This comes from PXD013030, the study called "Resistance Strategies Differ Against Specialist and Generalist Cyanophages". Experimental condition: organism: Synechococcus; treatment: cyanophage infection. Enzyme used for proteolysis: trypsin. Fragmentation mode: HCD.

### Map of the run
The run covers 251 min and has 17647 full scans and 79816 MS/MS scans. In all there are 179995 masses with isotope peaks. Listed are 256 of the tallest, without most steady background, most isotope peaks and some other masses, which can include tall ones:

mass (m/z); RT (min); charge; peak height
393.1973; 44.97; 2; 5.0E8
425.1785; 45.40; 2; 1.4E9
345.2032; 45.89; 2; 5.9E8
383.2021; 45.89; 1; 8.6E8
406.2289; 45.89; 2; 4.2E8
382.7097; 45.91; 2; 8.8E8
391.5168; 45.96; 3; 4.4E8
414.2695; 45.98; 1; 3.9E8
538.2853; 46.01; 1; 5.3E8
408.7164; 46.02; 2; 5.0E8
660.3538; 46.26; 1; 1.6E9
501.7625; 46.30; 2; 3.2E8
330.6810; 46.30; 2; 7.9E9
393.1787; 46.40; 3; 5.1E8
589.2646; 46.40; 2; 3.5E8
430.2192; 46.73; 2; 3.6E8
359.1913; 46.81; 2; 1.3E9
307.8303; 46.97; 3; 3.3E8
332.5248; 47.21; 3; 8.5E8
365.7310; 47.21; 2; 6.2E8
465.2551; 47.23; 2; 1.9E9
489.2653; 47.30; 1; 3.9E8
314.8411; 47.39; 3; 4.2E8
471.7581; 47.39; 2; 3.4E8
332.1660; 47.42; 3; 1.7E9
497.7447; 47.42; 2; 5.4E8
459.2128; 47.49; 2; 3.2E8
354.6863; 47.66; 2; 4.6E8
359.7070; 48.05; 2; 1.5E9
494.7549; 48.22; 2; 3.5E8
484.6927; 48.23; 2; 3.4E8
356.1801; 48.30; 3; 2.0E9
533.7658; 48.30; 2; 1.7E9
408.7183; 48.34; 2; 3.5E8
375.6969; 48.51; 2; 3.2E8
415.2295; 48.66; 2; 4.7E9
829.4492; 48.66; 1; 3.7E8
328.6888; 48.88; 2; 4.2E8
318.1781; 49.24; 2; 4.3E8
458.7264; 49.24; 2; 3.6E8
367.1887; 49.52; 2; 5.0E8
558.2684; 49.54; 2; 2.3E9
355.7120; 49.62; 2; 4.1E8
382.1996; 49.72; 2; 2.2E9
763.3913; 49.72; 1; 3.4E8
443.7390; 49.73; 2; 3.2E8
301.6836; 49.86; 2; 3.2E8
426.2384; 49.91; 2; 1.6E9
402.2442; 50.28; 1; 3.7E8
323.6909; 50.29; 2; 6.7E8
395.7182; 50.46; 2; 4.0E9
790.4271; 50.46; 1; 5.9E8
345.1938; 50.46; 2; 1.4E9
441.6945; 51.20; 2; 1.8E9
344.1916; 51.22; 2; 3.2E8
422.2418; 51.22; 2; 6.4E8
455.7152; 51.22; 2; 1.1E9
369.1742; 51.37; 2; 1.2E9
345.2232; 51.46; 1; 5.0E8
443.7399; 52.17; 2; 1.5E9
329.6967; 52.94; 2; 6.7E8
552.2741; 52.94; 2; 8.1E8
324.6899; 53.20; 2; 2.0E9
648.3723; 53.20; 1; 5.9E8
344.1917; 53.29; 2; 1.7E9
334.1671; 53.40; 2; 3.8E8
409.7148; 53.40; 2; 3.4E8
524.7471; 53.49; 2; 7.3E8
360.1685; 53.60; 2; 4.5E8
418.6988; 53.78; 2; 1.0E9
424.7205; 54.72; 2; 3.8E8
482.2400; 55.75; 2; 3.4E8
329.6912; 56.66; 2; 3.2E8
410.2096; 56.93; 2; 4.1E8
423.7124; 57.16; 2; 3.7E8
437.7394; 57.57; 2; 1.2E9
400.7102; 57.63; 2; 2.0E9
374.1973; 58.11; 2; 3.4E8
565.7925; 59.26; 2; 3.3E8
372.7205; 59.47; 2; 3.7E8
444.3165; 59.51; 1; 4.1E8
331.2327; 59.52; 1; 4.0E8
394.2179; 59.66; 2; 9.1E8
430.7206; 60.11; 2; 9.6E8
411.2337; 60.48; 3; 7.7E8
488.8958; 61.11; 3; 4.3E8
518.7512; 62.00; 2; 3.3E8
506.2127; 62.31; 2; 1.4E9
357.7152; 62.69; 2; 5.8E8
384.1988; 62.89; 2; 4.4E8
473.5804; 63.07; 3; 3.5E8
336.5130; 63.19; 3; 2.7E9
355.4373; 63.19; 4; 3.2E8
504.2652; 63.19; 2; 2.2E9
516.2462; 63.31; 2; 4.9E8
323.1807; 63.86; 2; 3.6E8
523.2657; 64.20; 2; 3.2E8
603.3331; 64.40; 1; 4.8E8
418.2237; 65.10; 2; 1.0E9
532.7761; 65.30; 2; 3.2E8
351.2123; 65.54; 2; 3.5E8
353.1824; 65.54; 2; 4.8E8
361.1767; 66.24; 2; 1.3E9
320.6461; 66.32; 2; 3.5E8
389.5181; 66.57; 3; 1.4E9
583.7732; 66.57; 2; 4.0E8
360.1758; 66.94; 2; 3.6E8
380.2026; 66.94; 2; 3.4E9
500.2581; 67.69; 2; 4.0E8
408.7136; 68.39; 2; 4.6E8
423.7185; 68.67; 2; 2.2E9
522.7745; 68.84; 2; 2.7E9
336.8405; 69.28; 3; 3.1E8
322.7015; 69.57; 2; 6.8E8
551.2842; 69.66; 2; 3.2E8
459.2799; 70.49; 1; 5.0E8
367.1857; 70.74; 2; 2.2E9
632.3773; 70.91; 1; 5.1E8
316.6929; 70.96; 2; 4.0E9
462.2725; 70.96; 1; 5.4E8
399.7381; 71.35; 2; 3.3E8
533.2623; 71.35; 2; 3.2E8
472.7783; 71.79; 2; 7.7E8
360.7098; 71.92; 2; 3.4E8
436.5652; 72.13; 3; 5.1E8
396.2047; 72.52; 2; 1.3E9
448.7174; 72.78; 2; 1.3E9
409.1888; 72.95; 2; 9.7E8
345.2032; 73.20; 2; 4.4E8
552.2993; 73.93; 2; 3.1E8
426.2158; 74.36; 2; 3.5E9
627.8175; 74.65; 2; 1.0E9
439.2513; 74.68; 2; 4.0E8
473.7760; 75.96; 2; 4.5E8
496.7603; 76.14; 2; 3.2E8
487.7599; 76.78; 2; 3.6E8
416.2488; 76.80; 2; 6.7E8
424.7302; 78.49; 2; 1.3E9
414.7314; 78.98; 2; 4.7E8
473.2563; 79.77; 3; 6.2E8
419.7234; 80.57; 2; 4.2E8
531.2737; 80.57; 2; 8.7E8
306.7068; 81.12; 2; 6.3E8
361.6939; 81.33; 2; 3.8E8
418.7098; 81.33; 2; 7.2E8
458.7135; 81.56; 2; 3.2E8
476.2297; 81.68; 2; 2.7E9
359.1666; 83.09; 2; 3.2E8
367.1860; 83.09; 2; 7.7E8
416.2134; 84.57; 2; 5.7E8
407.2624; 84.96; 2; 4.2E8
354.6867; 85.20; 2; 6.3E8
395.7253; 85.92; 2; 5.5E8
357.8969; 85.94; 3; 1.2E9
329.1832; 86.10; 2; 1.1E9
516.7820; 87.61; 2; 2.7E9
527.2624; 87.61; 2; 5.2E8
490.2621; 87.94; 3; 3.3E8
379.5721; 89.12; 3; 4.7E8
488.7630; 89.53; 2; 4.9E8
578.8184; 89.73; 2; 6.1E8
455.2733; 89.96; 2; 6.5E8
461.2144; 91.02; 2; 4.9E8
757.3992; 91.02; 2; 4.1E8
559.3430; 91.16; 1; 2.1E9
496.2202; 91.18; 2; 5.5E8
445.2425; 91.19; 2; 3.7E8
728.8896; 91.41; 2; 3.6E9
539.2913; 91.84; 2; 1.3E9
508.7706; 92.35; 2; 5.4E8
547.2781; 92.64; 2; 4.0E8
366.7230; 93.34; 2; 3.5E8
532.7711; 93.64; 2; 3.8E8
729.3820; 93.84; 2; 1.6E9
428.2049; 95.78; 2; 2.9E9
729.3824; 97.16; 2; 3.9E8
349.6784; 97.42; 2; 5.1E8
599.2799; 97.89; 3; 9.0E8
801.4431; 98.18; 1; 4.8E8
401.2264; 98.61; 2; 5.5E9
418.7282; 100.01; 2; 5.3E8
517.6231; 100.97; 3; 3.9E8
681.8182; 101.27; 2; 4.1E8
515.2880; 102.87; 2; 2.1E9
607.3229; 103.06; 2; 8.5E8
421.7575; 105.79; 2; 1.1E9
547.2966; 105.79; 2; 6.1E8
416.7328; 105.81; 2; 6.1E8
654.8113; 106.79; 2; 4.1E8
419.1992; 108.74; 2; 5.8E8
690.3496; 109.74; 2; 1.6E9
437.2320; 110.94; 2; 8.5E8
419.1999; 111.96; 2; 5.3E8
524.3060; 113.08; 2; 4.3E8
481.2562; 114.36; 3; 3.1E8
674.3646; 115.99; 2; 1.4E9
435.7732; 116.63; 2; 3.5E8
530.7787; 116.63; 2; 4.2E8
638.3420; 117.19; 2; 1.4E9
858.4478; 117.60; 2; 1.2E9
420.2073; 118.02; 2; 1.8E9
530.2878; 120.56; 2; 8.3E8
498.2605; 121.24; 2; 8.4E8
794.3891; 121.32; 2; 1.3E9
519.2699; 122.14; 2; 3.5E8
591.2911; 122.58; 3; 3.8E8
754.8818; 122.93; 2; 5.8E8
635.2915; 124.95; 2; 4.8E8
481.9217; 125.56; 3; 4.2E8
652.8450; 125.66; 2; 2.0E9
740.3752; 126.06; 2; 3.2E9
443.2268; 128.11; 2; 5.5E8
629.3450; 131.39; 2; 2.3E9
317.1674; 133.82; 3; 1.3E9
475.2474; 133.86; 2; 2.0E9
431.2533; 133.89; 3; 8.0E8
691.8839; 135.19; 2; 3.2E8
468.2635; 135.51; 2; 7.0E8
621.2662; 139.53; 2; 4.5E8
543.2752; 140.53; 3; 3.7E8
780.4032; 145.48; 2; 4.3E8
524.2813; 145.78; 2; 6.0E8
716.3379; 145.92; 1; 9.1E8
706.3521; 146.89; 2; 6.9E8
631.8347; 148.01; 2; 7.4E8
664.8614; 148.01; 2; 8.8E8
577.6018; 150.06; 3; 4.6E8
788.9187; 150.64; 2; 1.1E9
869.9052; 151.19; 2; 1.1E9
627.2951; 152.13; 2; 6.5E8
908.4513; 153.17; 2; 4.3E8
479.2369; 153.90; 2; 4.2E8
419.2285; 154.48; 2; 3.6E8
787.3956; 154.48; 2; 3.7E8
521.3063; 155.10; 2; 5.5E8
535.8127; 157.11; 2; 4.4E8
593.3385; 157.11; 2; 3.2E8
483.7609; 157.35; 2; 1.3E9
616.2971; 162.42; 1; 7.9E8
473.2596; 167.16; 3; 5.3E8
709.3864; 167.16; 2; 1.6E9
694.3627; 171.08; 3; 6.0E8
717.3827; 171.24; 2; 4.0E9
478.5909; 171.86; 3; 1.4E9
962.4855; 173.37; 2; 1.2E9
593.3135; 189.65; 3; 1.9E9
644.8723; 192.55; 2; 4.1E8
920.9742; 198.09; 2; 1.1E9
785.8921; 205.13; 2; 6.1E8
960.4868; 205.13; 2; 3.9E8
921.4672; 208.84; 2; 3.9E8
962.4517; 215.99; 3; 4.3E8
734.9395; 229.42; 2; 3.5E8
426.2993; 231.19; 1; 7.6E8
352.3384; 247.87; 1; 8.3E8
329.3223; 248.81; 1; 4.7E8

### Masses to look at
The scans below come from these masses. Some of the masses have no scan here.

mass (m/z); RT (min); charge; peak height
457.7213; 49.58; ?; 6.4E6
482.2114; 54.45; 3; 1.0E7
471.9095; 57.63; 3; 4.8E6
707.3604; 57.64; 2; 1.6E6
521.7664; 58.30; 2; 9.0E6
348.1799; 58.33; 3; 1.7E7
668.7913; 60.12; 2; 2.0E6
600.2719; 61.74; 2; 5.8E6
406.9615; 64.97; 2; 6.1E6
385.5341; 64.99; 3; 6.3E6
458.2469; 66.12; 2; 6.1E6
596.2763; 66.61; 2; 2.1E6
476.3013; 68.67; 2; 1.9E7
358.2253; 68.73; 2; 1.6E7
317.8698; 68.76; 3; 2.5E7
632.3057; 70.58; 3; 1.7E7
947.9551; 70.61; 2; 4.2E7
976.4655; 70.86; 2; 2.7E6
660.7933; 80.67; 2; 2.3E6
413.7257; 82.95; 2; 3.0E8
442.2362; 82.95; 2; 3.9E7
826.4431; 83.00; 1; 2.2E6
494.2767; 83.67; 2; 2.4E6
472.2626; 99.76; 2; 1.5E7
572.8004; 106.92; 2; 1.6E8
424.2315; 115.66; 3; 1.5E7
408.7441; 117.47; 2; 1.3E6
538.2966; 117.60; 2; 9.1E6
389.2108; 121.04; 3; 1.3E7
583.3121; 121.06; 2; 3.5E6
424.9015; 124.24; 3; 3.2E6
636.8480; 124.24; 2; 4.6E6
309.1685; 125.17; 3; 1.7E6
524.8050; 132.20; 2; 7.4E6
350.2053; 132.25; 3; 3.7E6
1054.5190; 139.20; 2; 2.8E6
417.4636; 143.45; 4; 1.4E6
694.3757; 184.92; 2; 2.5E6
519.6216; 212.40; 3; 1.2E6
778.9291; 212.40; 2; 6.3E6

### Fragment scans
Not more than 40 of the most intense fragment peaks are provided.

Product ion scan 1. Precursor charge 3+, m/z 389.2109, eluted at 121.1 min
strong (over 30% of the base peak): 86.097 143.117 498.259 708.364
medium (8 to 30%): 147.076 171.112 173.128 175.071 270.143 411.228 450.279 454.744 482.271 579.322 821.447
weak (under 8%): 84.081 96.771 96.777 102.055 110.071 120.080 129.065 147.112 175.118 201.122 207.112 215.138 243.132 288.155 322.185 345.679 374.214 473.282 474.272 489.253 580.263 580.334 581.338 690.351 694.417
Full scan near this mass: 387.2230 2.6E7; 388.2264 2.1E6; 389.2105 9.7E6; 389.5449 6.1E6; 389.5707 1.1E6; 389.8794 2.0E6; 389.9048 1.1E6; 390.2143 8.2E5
Peak labels:
- y1 +K, 147.112
- y3 +FR, 450.279
- y4 +E, 579.322
- y5 +E, 708.364
- y6 +L, 821.447
- y6++, 411.228
- y7++ +S, 454.744
- y8++ +S, 498.259
- b2 +GI, 171.112
- y5-H2O, 690.351
- y5-H2O++, 345.679
- y8-H2O++, 489.253
- a2, 143.117
- internal SS-CO, 147.076
- internal IS-CO, 173.128
- internal SS, 175.071
- internal IS, 201.122
- internal LE-CO, 215.138
- internal LE, 243.132
- internal ISS-H2O, 270.143
- internal ISS, 288.155
- imm. K-NH3, 84.081
- imm. L/I, 86.097
- imm. E, 102.055
- imm. F, 120.080
Call: GISSLEEFRK [secure, 99%]
Likely also present: RPIDVLVQAR [z=3] - y1 175.118, y3 374.214, y4 473.282, b4 482.271, b5 581.338, b6 694.417

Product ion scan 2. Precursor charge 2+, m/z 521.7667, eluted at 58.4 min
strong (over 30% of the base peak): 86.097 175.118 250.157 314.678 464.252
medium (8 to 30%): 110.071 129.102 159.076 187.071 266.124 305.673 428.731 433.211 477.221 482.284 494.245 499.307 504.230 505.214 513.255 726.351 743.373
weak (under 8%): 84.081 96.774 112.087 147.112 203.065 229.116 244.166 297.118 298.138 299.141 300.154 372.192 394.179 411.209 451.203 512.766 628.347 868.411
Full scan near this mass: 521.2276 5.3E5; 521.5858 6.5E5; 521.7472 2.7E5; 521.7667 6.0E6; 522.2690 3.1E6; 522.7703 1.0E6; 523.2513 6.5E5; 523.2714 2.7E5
Peak labels:
- y1 +R, 175.118
- y4 +PAR, 499.307
- y4++, 250.157
- y5 +E, 628.347
- y5++, 314.678
- y6 +D, 743.373
- y6++, 372.192
- y7++ +I, 428.731
- y8++ +A, 464.252
- b2 +DA, 187.071
- b3 +I, 300.154
- b8, 868.411
- y4-NH3, 482.284
- y5-H2O++, 305.673
- y6-NH3, 726.351
- a2, 159.076
- prec-NH3++, 513.255
- internal ID, 229.116
- internal EPA, 298.138
- imm. L/I, 86.097
- imm. R-NH3, 112.087
Call: DAIDEPARR [secure, 99%]

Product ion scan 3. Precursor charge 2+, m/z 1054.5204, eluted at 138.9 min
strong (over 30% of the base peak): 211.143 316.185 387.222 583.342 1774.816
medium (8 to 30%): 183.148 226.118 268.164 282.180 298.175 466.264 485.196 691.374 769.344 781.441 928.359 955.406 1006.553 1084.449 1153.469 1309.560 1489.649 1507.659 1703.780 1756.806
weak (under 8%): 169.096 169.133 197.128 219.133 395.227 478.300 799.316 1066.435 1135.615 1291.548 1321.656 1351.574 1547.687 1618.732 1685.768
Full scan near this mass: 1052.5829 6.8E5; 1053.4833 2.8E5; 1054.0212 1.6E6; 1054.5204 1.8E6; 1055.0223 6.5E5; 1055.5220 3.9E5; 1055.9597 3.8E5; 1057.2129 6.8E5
Peak labels: no assignments
Call: unassigned

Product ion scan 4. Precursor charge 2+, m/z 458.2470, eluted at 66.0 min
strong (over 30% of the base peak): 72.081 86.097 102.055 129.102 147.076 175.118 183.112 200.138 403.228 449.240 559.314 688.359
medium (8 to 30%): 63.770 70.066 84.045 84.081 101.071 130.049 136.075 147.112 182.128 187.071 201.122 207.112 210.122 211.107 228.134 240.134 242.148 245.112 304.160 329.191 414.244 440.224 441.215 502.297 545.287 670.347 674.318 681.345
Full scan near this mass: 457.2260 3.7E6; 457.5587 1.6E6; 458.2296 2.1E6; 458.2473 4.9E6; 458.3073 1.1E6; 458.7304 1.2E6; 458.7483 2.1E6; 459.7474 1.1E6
Peak labels:
- y1 +R, 175.118
- y2 +E, 304.160
- y3 +V, 403.228
- y4 +V, 502.297
- y5 +G, 559.314
- y6 +E, 688.359
- b2 +QV, 228.134
- y6-H2O, 670.347
- b2-H2O, 210.122
- b2-NH3, 211.107
- a1, 101.071
- a2, 200.138
- prec-H2O++, 449.240
- internal EG, 187.071
- imm. V, 72.081
- imm. E-H2O, 84.045
- imm. E, 102.055
Call: QVEGVVER [secure, 99%]

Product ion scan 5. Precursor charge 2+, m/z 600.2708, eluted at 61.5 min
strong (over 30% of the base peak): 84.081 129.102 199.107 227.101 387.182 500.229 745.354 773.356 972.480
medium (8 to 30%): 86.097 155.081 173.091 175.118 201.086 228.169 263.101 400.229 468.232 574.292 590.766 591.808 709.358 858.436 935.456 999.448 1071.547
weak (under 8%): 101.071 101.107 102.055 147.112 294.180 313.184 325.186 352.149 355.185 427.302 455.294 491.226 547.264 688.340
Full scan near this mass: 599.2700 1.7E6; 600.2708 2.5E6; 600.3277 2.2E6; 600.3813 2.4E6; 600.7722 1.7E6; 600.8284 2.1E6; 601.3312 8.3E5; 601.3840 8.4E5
Peak labels:
- y1 +R, 175.118
- y4 +PAG, 400.229
- y5 +M[+15.9949], 547.264
- y7 +PE, 773.356
- y7++, 387.182
- y9 +PE, 999.448
- y9++, 500.229
- b2 +AE, 201.086
- y7-CH4SO, 709.358
- y7-CH4SO++, 355.185
- y9-CH4SO, 935.456
- y9-CH4SO++, 468.232
- y9-H2O++, 491.226
- a2, 173.091
- internal EP-CO, 199.107
- internal EP, 227.101
- imm. E, 102.055
Call: AEPEPEM[+15.9949]PAGR [secure, 99%]

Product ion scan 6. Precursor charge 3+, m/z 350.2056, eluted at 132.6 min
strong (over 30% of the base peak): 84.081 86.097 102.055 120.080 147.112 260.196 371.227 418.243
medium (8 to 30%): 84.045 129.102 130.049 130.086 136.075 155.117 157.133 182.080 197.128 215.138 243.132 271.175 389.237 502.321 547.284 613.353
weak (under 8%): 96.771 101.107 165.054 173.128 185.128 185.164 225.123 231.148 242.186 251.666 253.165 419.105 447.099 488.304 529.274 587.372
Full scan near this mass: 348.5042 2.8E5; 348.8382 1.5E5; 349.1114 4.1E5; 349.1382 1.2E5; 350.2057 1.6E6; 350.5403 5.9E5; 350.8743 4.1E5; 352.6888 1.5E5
Peak labels:
- y1 +K, 147.112
- y2 +L, 260.196
- y3 +E, 389.237
- y4 +I, 502.321
- y4++, 251.666
- b3 +KAA, 271.175
- b4 +F, 418.243
- b5 +E, 547.284
- y1-H2O, 129.102
- y1-NH3, 130.086
- y2-H2O, 242.186
- y3-H2O, 371.227
- y5-H2O, 613.353
- b3-H2O, 253.165
- b5-H2O, 529.274
- a1, 101.107
- internal EI-CO, 215.138
- internal EI-H2O, 225.123
- internal EI, 243.132
- imm. E-H2O, 84.045
- imm. K-NH3, 84.081
- imm. L/I, 86.097
- imm. E, 102.055
- imm. F, 120.080
Call: KAAFEIELK [secure, 99%]

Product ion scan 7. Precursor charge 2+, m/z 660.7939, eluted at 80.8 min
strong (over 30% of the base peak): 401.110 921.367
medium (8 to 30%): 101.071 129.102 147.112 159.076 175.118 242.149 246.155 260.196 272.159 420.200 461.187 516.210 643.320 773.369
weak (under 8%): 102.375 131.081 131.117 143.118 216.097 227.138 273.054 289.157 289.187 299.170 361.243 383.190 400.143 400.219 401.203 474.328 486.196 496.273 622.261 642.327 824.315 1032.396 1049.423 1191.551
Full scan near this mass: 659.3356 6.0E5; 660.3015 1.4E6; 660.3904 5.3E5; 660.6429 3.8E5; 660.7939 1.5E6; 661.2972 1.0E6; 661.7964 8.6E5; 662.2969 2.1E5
Peak labels:
- y1 +R, 175.118
- y3 +GG, 289.157
- y4 +M, 420.200
- y6 +SD, 622.261
- y8 +SD, 824.315
- y9 +P, 921.367
- y9++, 461.187
- y10 +Q, 1049.423
- b2 +SA, 159.076
- b3 +I, 272.159
- b4 +Q, 400.219
- y10-NH3, 1032.396
- y10-H2O++, 516.210
- b4-NH3, 383.190
- a2, 131.081
- internal IQ, 242.149
- imm. Q, 101.071
Call: SAIQPSDSDMGGR [secure, 99%]

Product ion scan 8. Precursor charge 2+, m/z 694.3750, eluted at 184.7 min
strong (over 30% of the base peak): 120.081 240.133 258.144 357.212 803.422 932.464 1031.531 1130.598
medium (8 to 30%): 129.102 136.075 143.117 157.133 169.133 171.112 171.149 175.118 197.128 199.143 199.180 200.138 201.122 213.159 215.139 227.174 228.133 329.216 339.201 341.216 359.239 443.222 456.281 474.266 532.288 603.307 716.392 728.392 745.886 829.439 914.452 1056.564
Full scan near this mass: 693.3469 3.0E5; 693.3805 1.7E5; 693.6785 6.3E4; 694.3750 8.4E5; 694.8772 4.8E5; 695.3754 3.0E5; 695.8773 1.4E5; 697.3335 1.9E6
Peak labels:
- y1 +R, 175.118
- y3 +LA, 359.239
- y4 +D, 474.266
- y5 +E, 603.307
- y6 +I, 716.392
- y7 +S, 803.422
- y8 +E, 932.464
- y9 +V, 1031.531
- y10 +V, 1130.598
- b3 +GTV, 258.144
- b4 +V, 357.212
- b5 +V, 456.281
- y8-H2O, 914.452
- b3-H2O, 240.133
- b4-H2O, 339.201
- a4, 329.216
- internal VV-CO, 171.149
- internal VV, 199.143
- internal TV, 201.122
Call: GTVVVESIEDLAR [secure, 99%]

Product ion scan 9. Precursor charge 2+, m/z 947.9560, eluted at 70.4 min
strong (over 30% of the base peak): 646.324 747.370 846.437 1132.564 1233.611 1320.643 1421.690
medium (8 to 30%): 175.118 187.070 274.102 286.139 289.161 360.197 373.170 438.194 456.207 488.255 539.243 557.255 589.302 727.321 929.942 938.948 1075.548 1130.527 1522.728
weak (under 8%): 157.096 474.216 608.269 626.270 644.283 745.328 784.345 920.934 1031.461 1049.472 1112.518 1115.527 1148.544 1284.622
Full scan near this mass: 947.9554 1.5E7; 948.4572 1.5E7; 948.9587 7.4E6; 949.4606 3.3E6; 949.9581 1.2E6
Peak labels:
- y1 +R, 175.118
- y2 +N, 289.161
- y3 +A, 360.197
- y4 +Q, 488.255
- y5 +T, 589.302
- y6 +G, 646.324
- y7 +T, 747.370
- y8 +V, 846.437
- y10 +QT, 1075.548
- y11 +G, 1132.564
- y12 +T, 1233.611
- y13 +S, 1320.643
- y14 +T, 1421.690
- y15 +T, 1522.728
- b2 +VG, 157.096
- b3 +E, 286.139
- b4 +S, 373.170
- b5 +T, 474.216
- b11, 1049.472
- b12 +V, 1148.544
- b5-H2O, 456.207
- b6-H2O, 557.255
- b7-H2O, 644.283
- b8-H2O, 745.328
- b11-H2O, 1031.461
- b12-H2O, 1130.527
- prec-H2O++, 938.948
- internal GE, 187.070
- internal GES, 274.102
Call: VGESTTSTGQTVTGTQANR [secure, 99%]

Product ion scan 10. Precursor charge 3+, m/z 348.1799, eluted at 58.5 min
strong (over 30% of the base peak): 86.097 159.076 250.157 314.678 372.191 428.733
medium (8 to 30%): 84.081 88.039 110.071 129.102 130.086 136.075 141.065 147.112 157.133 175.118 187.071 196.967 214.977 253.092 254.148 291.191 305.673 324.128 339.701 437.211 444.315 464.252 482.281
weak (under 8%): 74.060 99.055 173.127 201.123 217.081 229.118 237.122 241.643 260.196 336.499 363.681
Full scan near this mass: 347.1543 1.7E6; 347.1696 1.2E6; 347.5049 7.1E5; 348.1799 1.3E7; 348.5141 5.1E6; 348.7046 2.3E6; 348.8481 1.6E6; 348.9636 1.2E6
The same neutral mass as scan 2, at another charge and at about the same time. The peaks in common include that scan's b2, y1, y4++, y5++, y6++, y7++ and y8++.
Peak labels:
- y1 +R, 175.118
- y4++ +PAR, 250.157
- y5++ +E, 314.678
- y6++ +D, 372.191
- y7++ +I, 428.733
- y8++ +A, 464.252
- b2 +DA, 187.071
- y4-NH3, 482.281
- y4-NH3++, 241.643
- y5-H2O++, 305.673
- y6-NH3++, 363.681
- a1, 88.039
- a2, 159.076
- internal ID-CO, 201.123
- internal ID, 229.118
- imm. L/I, 86.097
Call: DAIDEPARR [secure, 99%]

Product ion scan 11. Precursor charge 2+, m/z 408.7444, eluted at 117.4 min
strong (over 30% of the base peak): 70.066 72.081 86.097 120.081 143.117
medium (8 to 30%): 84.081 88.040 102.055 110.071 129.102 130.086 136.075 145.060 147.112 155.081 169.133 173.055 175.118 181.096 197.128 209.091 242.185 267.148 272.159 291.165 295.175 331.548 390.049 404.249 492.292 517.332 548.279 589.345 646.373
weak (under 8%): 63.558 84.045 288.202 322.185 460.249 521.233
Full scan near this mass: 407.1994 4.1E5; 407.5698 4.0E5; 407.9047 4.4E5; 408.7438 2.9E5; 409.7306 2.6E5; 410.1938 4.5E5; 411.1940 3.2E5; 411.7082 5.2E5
Peak labels:
- y1 +K, 147.112
- y3 +GS, 291.165
- y4 +L, 404.249
- y5 +L, 517.332
- y6 +E, 646.373
- y1-H2O, 129.102
- y1-NH3, 130.086
- a1, 143.117
- a2, 272.159
- imm. E-H2O, 84.045
- imm. K-NH3, 84.081
- imm. L/I, 86.097
- imm. E, 102.055
Call: [+57.0215]-LELLGSK [favoured, 75%]

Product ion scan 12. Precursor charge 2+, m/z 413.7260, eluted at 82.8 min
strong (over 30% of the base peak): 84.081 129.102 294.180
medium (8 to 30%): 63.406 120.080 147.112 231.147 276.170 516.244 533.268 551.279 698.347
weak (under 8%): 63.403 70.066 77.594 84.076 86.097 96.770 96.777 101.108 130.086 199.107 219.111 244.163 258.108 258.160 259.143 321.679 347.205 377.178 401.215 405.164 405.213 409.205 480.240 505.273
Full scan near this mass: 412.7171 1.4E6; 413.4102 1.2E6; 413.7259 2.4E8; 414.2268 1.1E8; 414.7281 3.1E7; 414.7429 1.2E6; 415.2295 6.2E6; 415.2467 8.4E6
Peak labels:
- y1 +K, 147.112
- y2 +F, 294.180
- y3 +D, 409.205
- y4 +A, 480.240
- y5 +A, 551.279
- y6 +F, 698.347
- b2 +KF, 276.170
- b3 +A, 347.205
- b5 +AD, 533.268
- y1-H2O, 129.102
- y1-NH3, 130.086
- b2-H2O, 258.160
- b2-NH3, 259.143
- b4-NH3, 401.215
- b5-NH3, 516.244
- a1, 101.108
- a5, 505.273
- prec-NH3++, 405.213
- internal FA, 219.111
- internal AAD, 258.108
- imm. K-NH3, 84.081
- imm. F, 120.080
Call: KFAADFK [secure, 99%]

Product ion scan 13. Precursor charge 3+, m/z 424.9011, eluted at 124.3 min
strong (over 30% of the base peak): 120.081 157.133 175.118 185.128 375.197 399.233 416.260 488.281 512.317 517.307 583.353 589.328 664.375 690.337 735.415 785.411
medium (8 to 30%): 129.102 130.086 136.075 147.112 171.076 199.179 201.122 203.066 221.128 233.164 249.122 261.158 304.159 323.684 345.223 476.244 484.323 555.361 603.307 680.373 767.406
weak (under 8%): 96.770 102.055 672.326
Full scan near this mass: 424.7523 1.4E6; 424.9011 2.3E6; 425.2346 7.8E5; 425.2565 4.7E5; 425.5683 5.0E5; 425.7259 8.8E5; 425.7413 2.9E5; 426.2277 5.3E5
Peak labels:
- y1 +R, 175.118
- y2 +E, 304.159
- y3 +A, 375.197
- y4 +L, 488.281
- y5 +D, 603.307
- y6 +S, 690.337
- b3 +RLE, 399.233
- b4 +L, 512.317
- b5 +A, 583.353
- b7 +SD, 785.411
- y6-H2O, 672.326
- b7-H2O, 767.406
- a4, 484.323
- a5, 555.361
- internal SD, 203.066
- imm. E, 102.055
Call: RLELASDLAER [secure, 99%]
Likely also present: LAFTAAVR [z=2] - b2 185.128, y3 345.223, y4 416.260, y5 517.307, y6 664.375, y7 735.415

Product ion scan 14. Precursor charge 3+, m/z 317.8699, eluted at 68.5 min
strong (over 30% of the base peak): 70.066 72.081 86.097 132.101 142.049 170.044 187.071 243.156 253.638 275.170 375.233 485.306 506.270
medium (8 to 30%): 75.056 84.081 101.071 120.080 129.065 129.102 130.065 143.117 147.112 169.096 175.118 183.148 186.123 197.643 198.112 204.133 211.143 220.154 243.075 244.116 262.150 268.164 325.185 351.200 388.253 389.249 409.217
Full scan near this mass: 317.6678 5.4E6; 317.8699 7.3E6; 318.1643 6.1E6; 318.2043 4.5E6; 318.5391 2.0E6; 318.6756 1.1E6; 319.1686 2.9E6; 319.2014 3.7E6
Peak labels:
- y1 +K, 147.112
- y2 +G, 204.133
- y3 +A, 275.170
- y4 +L, 388.253
- y5 +P, 485.306
- y5++, 243.156
- y1-H2O, 129.102
- y2-H2O, 186.123
- b4-NH3, 351.200
- internal PAV, 268.164
- imm. P, 70.066
- imm. V, 72.081
- imm. K-NH3, 84.081
- imm. L/I, 86.097
Call: AKPAVPLAGK [secure, 99%]

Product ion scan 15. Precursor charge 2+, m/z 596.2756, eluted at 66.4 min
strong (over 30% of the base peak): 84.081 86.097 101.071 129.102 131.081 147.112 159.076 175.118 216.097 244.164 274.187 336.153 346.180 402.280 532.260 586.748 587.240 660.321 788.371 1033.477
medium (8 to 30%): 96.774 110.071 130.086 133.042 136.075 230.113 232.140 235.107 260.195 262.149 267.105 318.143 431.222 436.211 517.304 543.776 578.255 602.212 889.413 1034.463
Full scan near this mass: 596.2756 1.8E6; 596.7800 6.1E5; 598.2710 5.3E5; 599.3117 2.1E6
Peak labels:
- y1 +R, 175.118
- y2 +G, 232.140
- y3 +N, 346.180
- y4 +W, 532.260
- y5 +Q, 660.321
- y6 +Q, 788.371
- y7 +T, 889.413
- y9 +GS, 1033.477
- b2 +SA, 159.076
- b3 +G, 216.097
- y7-H2O++, 436.211
- a2, 131.081
- internal TQ, 230.113
- imm. Q, 101.071
Call: SAGSTQQWNGR [secure, 99%]

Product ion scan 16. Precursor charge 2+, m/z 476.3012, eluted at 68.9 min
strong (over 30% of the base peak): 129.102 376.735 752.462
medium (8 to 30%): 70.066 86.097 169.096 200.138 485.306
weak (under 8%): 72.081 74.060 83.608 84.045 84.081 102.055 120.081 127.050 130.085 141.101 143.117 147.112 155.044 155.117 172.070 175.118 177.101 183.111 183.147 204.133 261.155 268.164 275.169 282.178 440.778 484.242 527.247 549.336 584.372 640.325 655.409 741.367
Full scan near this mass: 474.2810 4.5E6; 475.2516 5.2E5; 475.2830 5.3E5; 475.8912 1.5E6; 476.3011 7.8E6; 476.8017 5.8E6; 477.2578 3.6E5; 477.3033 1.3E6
Same neutral mass as scan 14, in a different charge state and at about the same time. The peaks in common include scan 14's y1, y2, y3 and y5.
Peak labels:
- y1 +K, 147.112
- y2 +G, 204.133
- y3 +A, 275.169
- y5 +PL, 485.306
- y6 +V, 584.372
- y7 +A, 655.409
- y8 +P, 752.462
- y8++, 376.735
- y9++ +K, 440.778
- b2 +AK, 200.138
- y1-H2O, 129.102
- y1-NH3, 130.085
- b2-NH3, 183.111
- internal PA-CO, 141.101
- internal PA, 169.096
- internal PAV, 268.164
- internal PLA, 282.178
- internal PAVPLA, 549.336
- imm. P, 70.066
- imm. V, 72.081
- imm. K-NH3, 84.081
- imm. L/I, 86.097
Call: AKPAVPLAGK [secure, 99%]

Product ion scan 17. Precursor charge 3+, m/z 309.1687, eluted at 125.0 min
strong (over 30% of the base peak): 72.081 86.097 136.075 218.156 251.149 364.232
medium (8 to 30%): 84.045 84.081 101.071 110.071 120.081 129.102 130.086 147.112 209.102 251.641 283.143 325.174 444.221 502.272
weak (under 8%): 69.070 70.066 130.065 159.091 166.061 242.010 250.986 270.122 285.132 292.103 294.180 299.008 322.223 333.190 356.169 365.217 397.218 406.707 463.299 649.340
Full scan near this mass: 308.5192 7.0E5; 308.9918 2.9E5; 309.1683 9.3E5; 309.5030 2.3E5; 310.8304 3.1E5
Peak labels:
- y1 +K, 147.112
- y2 +F, 294.180
- y3 +A, 365.217
- y4 +H, 502.272
- y4++, 251.641
- y5 +F, 649.340
- y5++, 325.174
- y6++ +Y, 406.707
- y1-H2O, 129.102
- y1-NH3, 130.086
- internal HA, 209.102
- internal FH, 285.132
- internal FHA, 356.169
- imm. K-NH3, 84.081
- imm. L/I, 86.097
- imm. H, 110.071
- imm. F, 120.081
- imm. Y, 136.075
Call: IYFHAFK [secure, 99%]

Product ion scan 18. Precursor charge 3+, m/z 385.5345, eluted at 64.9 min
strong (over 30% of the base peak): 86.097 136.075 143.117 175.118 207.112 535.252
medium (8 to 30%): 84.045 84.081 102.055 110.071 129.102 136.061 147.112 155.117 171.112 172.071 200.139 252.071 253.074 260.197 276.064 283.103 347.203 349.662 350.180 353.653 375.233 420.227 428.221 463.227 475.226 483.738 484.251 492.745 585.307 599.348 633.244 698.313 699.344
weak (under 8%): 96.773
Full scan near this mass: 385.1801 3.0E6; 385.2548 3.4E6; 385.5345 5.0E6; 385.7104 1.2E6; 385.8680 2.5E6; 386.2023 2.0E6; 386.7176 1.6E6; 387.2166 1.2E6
Peak labels:
- y1 +R, 175.118
- y3 +AT, 347.203
- y5 +TH, 585.307
- y6 +N, 699.344
- y6++, 350.180
- y8++ +GV, 428.221
- y9++ +E, 492.745
- b2 +GL, 171.112
- y9-H2O++, 483.738
- a2, 143.117
- imm. E-H2O, 84.045
- imm. L/I, 86.097
- imm. E, 102.055
- imm. H, 110.071
Call: GLEGVNTHATR [secure, 99%]

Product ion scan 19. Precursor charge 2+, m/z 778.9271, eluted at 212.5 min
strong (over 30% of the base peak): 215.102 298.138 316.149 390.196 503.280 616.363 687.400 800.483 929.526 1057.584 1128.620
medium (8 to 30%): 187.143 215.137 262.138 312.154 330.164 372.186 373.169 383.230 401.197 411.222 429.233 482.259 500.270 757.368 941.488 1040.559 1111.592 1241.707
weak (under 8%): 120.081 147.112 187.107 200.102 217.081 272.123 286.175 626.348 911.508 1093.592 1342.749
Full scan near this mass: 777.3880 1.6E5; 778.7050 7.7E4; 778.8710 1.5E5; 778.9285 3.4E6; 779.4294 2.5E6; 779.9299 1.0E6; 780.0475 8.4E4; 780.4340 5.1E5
Peak labels:
- y1 +K, 147.112
- y2 +D, 262.138
- y3 +Q, 390.196
- y4 +L, 503.280
- y5 +L, 616.363
- y6 +A, 687.400
- y7 +L, 800.483
- y8 +E, 929.526
- y9 +Q, 1057.584
- y10 +A, 1128.620
- y11 +L, 1241.707
- y12 +T, 1342.749
- b2 +VD, 215.102
- b3 +T, 316.149
- b4 +L, 429.233
- b5 +A, 500.270
- b7 +QE, 757.368
- b9 +LA, 941.488
- y3-H2O, 372.186
- y3-NH3, 373.169
- y8-H2O, 911.508
- y9-NH3, 1040.559
- y10-NH3, 1111.592
- b3-H2O, 298.138
- b4-H2O, 411.222
- b5-H2O, 482.259
- a2, 187.107
- internal TL-CO, 187.143
- internal AQ, 200.102
- internal TL, 215.137
- internal DT, 217.081
- internal TLA, 286.175
- internal DTL-H2O, 312.154
- internal DTL, 330.164
Call: VDTLAQELALLQDK [secure, 99%]

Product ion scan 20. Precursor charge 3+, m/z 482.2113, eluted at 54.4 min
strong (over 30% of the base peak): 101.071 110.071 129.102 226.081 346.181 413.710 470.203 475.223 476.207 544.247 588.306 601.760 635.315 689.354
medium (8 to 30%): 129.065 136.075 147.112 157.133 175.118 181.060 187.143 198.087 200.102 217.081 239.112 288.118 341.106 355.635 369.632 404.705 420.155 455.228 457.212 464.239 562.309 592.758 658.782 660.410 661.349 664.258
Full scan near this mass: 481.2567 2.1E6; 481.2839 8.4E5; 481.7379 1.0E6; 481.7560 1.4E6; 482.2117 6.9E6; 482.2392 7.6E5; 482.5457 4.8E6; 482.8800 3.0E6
Peak labels:
- y1 +R, 175.118
- y3 +GN, 346.181
- y4 +E, 475.223
- y5 +I, 588.306
- y6 +T, 689.354
- y7++ +H, 413.710
- y9++ +C[+57.0215]T, 544.247
- y10++ +D, 601.760
- y11++ +N, 658.782
- y4-H2O, 457.212
- y7-H2O++, 404.705
- y8-H2O++, 455.228
- y10-H2O++, 592.758
- b2-NH3, 226.081
- b3-NH3, 341.106
- b6-H2O++, 369.632
- b7-H2O++, 420.155
- a1, 101.071
- prec-H2O+++, 476.207
- internal TH, 239.112
- imm. H, 110.071
Call: QNDC[+57.0215]THTIEGNR [secure, 99%]

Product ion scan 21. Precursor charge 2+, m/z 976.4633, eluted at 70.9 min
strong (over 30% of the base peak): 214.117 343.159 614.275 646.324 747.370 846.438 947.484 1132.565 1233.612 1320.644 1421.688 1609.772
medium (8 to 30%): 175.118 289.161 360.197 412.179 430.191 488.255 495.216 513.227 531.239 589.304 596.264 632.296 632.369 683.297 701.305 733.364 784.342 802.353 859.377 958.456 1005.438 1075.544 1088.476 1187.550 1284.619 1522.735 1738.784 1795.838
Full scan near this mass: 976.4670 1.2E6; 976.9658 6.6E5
Relative to scan 9, the neutral mass is about 57.01 Da heavier. Recurring here: that scan's y7, y8, y10, y11, y12, y13, y14 and y15. Moved by the same mass: that scan's b2 to 214.117, b3 to 343.159, b4 to 430.191, b5 to 531.239.
Peak labels:
- y1 +R, 175.118
- y2 +N, 289.161
- y3 +A, 360.197
- y4 +Q, 488.255
- y5 +T, 589.304
- y6 +G, 646.324
- y7 +T, 747.370
- y8 +V, 846.438
- y9 +T, 947.484
- y10 +Q, 1075.544
- y11 +G, 1132.565
- y12 +T, 1233.612
- y13 +S, 1320.644
- y14 +T, 1421.688
- y15 +T, 1522.735
- y16 +S, 1609.772
- y18 +GE, 1795.838
- b2 +[+57.0215]-VG, 214.117
- b3 +E, 343.159
- b4 +S, 430.191
- b5 +T, 531.239
- b10, 1005.438
- b4-H2O, 412.179
- b5-H2O, 513.227
- b6-H2O, 614.275
- b7-H2O, 701.305
- b8-H2O, 802.353
- b9-H2O, 859.377
- b11-H2O, 1088.476
- b12-H2O, 1187.550
Call: [+57.0215]-VGESTTSTGQTVTGTQANR [favoured, 80%]

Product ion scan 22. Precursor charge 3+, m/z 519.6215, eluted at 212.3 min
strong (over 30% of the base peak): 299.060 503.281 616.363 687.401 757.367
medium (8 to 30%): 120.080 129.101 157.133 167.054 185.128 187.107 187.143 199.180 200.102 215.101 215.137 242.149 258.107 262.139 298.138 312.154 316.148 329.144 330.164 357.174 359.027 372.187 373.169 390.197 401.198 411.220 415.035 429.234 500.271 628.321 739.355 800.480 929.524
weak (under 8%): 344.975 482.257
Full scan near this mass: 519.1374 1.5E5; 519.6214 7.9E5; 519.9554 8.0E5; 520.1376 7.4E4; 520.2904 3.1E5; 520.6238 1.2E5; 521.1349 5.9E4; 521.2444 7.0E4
The same neutral mass as scan 19, at another charge and at about the same time. The peaks in common include scan 19's b7, y2, y3, y4, y5, y6, y7 and y8.
Peak labels:
- y2 +DK, 262.139
- y3 +Q, 390.197
- y4 +L, 503.281
- y5 +L, 616.363
- y6 +A, 687.401
- y7 +L, 800.480
- y8 +E, 929.524
- b2 +VD, 215.101
- b3 +T, 316.148
- b4 +L, 429.234
- b5 +A, 500.271
- b6 +Q, 628.321
- b7 +E, 757.367
- y1-H2O, 129.101
- y3-H2O, 372.187
- y3-NH3, 373.169
- b3-H2O, 298.138
- b4-H2O, 411.220
- b5-H2O, 482.257
- b7-H2O, 739.355
- a2, 187.107
- internal LA-CO, 157.133
- internal LA, 185.128
- internal TL-CO, 187.143
- internal AQ, 200.102
- internal TL, 215.137
- internal LQ, 242.149
- internal QE, 258.107
- internal DTL-H2O, 312.154
- internal AQE, 329.144
- internal DTL, 330.164
- internal LQD, 357.174
- internal DTLA, 401.198
Call: VDTLAQELALLQDK [secure, 99%]

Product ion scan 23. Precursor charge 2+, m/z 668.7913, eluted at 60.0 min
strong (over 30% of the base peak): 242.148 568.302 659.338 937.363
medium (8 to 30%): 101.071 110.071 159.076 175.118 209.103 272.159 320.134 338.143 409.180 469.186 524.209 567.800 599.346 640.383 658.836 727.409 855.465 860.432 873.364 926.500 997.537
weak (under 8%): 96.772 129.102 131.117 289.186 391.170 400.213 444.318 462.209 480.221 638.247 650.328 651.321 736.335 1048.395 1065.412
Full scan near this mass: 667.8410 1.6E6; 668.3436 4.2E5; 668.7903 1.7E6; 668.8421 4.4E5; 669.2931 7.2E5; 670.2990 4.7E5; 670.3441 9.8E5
Compared with scan 7, this peptide measures about 15.99 Da heavier. Shared peaks include scan 7's b2, b3, b4 and y1. Shifted by that mass, divided by the ion's charge: scan 7's y6 to 638.247, y9 to 937.363, y9++ to 469.186, y10 to 1065.412.
Peak labels:
- y1 +R, 175.118
- y6, 638.247
- y9 +PSD, 937.363
- y9++, 469.186
- y10 +Q, 1065.412
- b2 +SA, 159.076
- b3 +I, 272.159
- b4 +Q, 400.213
- y9-CH4SO, 873.364
- y10-NH3, 1048.395
- y10-H2O++, 524.209
- imm. Q, 101.071
Call: SAIQPSDSDM[+15.9949]GGR [favoured, 80%]

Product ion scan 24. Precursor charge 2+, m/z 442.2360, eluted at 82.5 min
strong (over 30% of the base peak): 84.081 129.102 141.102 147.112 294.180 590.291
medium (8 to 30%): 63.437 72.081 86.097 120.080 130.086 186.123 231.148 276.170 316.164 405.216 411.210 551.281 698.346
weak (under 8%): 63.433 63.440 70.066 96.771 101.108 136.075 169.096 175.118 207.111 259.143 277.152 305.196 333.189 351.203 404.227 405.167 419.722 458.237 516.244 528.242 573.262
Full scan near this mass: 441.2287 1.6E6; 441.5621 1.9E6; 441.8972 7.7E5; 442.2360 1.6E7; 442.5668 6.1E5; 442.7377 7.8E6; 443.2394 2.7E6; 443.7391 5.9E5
Relative to scan 12, the neutral mass is about 57.02 Da heavier. Shared peaks include scan 12's y1, y2, y5 and y6. Shifted by that mass: that scan's b2 to 333.189, b3 to 404.227, b5 to 590.291.
Peak labels:
- y1 +K, 147.112
- y2 +F, 294.180
- y5 +AAD, 551.281
- y6 +F, 698.346
- b1 +[+57.0215]-K, 186.123
- b2 +F, 333.189
- b3 +A, 404.227
- b5 +AD, 590.291
- y1-H2O, 129.102
- y1-NH3, 130.086
- y2-H2O, 276.170
- y2-NH3, 277.152
- b2-NH3, 316.164
- b4-NH3, 458.237
- b5-NH3, 573.262
- a2, 305.196
- imm. K-NH3, 84.081
- imm. K, 101.108
- imm. F, 120.080
Call: [+57.0215]-KFAADFK [uncertain, 55%] or K[+57.0215]FAADFK [outside chance, 35%]

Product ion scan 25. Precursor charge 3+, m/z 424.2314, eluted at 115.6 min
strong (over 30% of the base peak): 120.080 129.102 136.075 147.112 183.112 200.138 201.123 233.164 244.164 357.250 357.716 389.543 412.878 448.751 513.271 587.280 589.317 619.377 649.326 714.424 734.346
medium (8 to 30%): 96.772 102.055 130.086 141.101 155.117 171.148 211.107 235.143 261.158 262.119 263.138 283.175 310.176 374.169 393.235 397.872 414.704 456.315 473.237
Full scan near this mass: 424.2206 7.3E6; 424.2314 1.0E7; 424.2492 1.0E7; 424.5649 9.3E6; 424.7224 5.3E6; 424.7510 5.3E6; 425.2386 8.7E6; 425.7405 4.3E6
Peak labels:
- y1 +K, 147.112
- y5, 714.424
- y5++, 357.716
- y6++ +A, 393.235
- y1-H2O, 129.102
- y1-NH3, 130.086
- y7-H2O++, 448.751
- y8-H2O++, 513.271
- b2-NH3, 211.107
- a2, 200.138
- imm. E, 102.055
Call: NLEEAPK[+57.0215]WVK [outside chance, 35%]

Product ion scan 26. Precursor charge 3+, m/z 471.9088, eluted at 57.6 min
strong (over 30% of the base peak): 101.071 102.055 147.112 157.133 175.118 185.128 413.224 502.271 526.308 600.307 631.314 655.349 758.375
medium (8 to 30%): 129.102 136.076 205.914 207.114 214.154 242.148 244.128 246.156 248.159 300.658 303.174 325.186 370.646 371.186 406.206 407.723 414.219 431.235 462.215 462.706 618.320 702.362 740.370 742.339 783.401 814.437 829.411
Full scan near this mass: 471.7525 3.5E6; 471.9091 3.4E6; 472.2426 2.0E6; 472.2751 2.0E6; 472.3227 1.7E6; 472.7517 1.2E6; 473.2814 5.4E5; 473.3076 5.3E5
Peak labels:
- y1 +R, 175.118
- y2 +Q, 303.174
- y3 +Q, 431.235
- y4 +A, 502.271
- y5 +E, 631.314
- b3 +RQQ, 413.224
- b3++, 207.114
- b4 +L, 526.308
- b5 +E, 655.349
- b6 +Q, 783.401
- y6-NH3, 742.339
- y6-H2O++, 371.186
- imm. Q, 101.071
- imm. E, 102.055
Call: RQQLEQEAQQR [secure, 99%]

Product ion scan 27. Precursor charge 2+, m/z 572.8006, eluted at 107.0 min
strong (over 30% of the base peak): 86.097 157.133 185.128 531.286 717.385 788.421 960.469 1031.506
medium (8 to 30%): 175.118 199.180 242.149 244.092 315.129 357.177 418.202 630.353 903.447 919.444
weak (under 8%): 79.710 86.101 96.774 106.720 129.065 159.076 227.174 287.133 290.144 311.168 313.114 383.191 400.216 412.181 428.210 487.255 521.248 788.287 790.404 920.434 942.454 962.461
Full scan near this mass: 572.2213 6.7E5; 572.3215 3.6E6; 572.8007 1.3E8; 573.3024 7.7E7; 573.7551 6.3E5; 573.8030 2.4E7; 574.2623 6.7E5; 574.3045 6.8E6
Peak labels:
- y1 +R, 175.118
- y2 +D, 290.144
- y3 +Q, 418.202
- y4 +L, 531.286
- y5 +V, 630.353
- y6 +S, 717.385
- y7 +A, 788.421
- y8 +D, 903.447
- y9 +G, 960.469
- y10 +A, 1031.506
- b2 +LA, 185.128
- b3 +G, 242.149
- b4 +D, 357.177
- b5 +A, 428.210
- y9-H2O, 942.454
- a2, 157.133
- a5, 400.216
- internal AG, 129.065
- internal AS, 159.076
- internal QD, 244.092
- internal AGDA, 315.129
- imm. L/I, 86.097
Call: LAGDASVLQDR [secure, 99%]

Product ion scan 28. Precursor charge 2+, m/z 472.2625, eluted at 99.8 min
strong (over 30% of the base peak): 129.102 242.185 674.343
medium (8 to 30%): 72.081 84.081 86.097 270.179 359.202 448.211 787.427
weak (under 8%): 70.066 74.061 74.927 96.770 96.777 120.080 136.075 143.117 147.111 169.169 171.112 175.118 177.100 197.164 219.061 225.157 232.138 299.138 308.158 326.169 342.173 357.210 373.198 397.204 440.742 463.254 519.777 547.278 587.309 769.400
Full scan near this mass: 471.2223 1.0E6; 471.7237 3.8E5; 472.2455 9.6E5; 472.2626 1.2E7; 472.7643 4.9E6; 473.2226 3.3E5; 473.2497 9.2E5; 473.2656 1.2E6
Peak labels:
- y1 +R, 175.118
- y3 +PS, 359.202
- y5 +DL, 587.309
- y6 +S, 674.343
- y7 +L, 787.427
- b2 +[+57.0215]-VL, 270.179
- b3 +S, 357.210
- b7, 769.400
- y3-NH3, 342.173
- a1, 129.102
- a2, 242.185
- prec-H2O++, 463.254
- internal DLP, 326.169
- imm. P, 70.066
- imm. V, 72.081
- imm. L/I, 86.097
Call: [+57.0215]-VLSDLPSR [probable, 85%]

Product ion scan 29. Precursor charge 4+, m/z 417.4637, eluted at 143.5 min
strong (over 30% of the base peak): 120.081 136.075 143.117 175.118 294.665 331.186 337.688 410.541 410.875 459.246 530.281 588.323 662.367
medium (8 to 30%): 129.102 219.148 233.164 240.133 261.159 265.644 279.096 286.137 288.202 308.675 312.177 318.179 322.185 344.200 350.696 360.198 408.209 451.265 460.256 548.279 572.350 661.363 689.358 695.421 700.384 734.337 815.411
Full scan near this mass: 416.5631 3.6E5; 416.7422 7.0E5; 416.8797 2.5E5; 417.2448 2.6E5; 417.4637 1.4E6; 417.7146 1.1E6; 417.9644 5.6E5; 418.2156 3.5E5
Peak labels:
- y1 +R, 175.118
- y2 +H, 312.177
- y3 +F, 459.246
- y4 +A, 530.281
- y4++, 265.644
- y5++ +L, 322.185
- y6 +G, 700.384
- y6++, 350.696
- y7 +D, 815.411
- y7++, 408.209
- b6, 689.358
- a1, 143.117
- a6, 661.363
- internal YD, 279.096
- internal DGL, 286.137
- imm. F, 120.081
- imm. Y, 136.075
Call: [+57.0215]-LAKDGFYDGLAFHR [uncertain, 40%] or LAK[+57.0215]DGFYDGLAFHR [outside chance, 25%] or LAKD[+57.0215]GFYDGLAFHR [outside chance, 5%]

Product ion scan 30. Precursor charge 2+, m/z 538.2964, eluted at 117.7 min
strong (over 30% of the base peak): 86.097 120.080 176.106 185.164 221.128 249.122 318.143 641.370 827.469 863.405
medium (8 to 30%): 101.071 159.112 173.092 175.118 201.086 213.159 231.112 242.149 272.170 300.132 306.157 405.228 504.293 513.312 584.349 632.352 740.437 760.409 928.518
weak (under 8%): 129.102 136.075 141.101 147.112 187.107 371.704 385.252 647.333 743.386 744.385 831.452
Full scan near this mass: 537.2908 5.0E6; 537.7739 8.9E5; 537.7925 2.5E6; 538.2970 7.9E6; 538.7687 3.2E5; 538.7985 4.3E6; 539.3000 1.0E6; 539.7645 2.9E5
Peak labels:
- y1 +R, 175.118
- y2 +P, 272.170
- y3 +I, 385.252
- y4 +Q, 513.312
- y5 +A, 584.349
- y6 +G, 641.370
- y7 +V, 740.437
- y8 +S, 827.469
- y9 +T, 928.518
- b2 +FT, 249.122
- y8-H2O++, 405.228
- b2-H2O, 231.112
- b3-H2O, 318.143
- a2, 221.128
- internal SV-CO, 159.112
- internal SV, 187.107
- internal QI, 242.149
- imm. L/I, 86.097
- imm. Q, 101.071
- imm. F, 120.080
Call: FTSVGAQIPR [secure, 99%]

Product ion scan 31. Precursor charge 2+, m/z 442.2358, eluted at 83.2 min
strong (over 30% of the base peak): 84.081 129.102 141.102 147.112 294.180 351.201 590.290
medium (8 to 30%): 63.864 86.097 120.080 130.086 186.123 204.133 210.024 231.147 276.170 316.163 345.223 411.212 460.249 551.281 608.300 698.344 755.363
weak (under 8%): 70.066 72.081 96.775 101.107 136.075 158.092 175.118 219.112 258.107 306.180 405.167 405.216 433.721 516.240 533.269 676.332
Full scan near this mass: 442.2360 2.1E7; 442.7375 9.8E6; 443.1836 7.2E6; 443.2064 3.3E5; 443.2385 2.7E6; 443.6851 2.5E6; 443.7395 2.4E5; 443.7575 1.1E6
Peak labels:
- y1 +K, 147.112
- y2 +F, 294.180
- y5 +AAD, 551.281
- y6 +F, 698.344
- b1 +[+57.0215]-K, 186.123
- b5, 590.290
- y1-H2O, 129.102
- y1-NH3, 130.086
- y2-H2O, 276.170
- y5-H2O, 533.269
- b2-NH3, 316.163
- prec-NH3++, 433.721
- internal AAD, 258.107
- imm. K-NH3, 84.081
- imm. K, 101.107
- imm. F, 120.080
Call: [+57.0215]-KFAADFK [outside chance, 35%] or K[+57.0215]FAADFK [outside chance, 30%]

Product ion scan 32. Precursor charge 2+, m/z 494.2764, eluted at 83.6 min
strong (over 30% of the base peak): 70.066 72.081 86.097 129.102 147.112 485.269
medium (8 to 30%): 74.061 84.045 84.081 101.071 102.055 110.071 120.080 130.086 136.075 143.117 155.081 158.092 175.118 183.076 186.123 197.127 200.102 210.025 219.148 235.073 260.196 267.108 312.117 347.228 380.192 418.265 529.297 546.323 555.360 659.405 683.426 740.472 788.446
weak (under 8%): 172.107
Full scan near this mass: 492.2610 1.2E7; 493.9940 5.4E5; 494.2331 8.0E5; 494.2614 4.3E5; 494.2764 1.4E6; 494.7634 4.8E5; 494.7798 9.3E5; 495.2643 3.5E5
Peak labels:
- y1 +K, 147.112
- y2 +I, 260.196
- y3 +S, 347.228
- y4 +A, 418.265
- y5 +Q, 546.323
- y6 +I, 659.405
- y7 +E, 788.446
- b2 +QA, 200.102
- y1-H2O, 129.102
- y1-NH3, 130.086
- y5-NH3, 529.297
- b2-NH3, 183.076
- b3-NH3, 312.117
- a1, 101.071
- a2, 172.107
- prec-H2O++, 485.269
- imm. E-H2O, 84.045
- imm. K-NH3, 84.081
- imm. L/I, 86.097
- imm. E, 102.055
Call: QAEIQASIK [secure, 99%]

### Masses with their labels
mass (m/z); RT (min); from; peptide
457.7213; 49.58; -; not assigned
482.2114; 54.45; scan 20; QNDC[+57.0215]THTIEGNR
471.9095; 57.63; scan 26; RQQLEQEAQQR
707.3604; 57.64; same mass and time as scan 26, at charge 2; RQQLEQEAQQR
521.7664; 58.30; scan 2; DAIDEPARR
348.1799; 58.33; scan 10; DAIDEPARR
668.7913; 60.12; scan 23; SAIQPSDSDM[+15.9949]GGR (uncertain)
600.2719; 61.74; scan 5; AEPEPEM[+15.9949]PAGR
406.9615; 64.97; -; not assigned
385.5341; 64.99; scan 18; GLEGVNTHATR
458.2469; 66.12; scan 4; QVEGVVER
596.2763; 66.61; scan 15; SAGSTQQWNGR
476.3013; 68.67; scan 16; AKPAVPLAGK
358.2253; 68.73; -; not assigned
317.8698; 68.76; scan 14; AKPAVPLAGK
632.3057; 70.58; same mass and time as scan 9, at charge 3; VGESTTSTGQTVTGTQANR
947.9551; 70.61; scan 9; VGESTTSTGQTVTGTQANR
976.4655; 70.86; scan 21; [+57.0215]-VGESTTSTGQTVTGTQANR (uncertain)
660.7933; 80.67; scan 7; SAIQPSDSDMGGR
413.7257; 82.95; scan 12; KFAADFK
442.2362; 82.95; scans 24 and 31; [+57.0215]-KFAADFK (site uncertain)
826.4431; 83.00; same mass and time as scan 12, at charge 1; KFAADFK
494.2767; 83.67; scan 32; QAEIQASIK
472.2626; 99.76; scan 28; [+57.0215]-VLSDLPSR
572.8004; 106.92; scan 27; LAGDASVLQDR
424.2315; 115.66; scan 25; NLEEAPK[+57.0215]WVK (only a guess)
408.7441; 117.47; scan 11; [+57.0215]-LELLGSK (uncertain)
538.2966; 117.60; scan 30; FTSVGAQIPR
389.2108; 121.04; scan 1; GISSLEEFRK
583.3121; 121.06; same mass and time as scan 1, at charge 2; GISSLEEFRK
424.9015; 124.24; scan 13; RLELASDLAER
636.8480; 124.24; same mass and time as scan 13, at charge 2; RLELASDLAER
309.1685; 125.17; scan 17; IYFHAFK
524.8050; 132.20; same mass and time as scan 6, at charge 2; KAAFEIELK
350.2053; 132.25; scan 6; KAAFEIELK
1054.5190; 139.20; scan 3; not assigned
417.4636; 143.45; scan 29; [+57.0215]-LAKDGFYDGLAFHR (only a guess)
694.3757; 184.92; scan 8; GTVVVESIEDLAR
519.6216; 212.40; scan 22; VDTLAQELALLQDK
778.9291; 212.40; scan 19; VDTLAQELALLQDK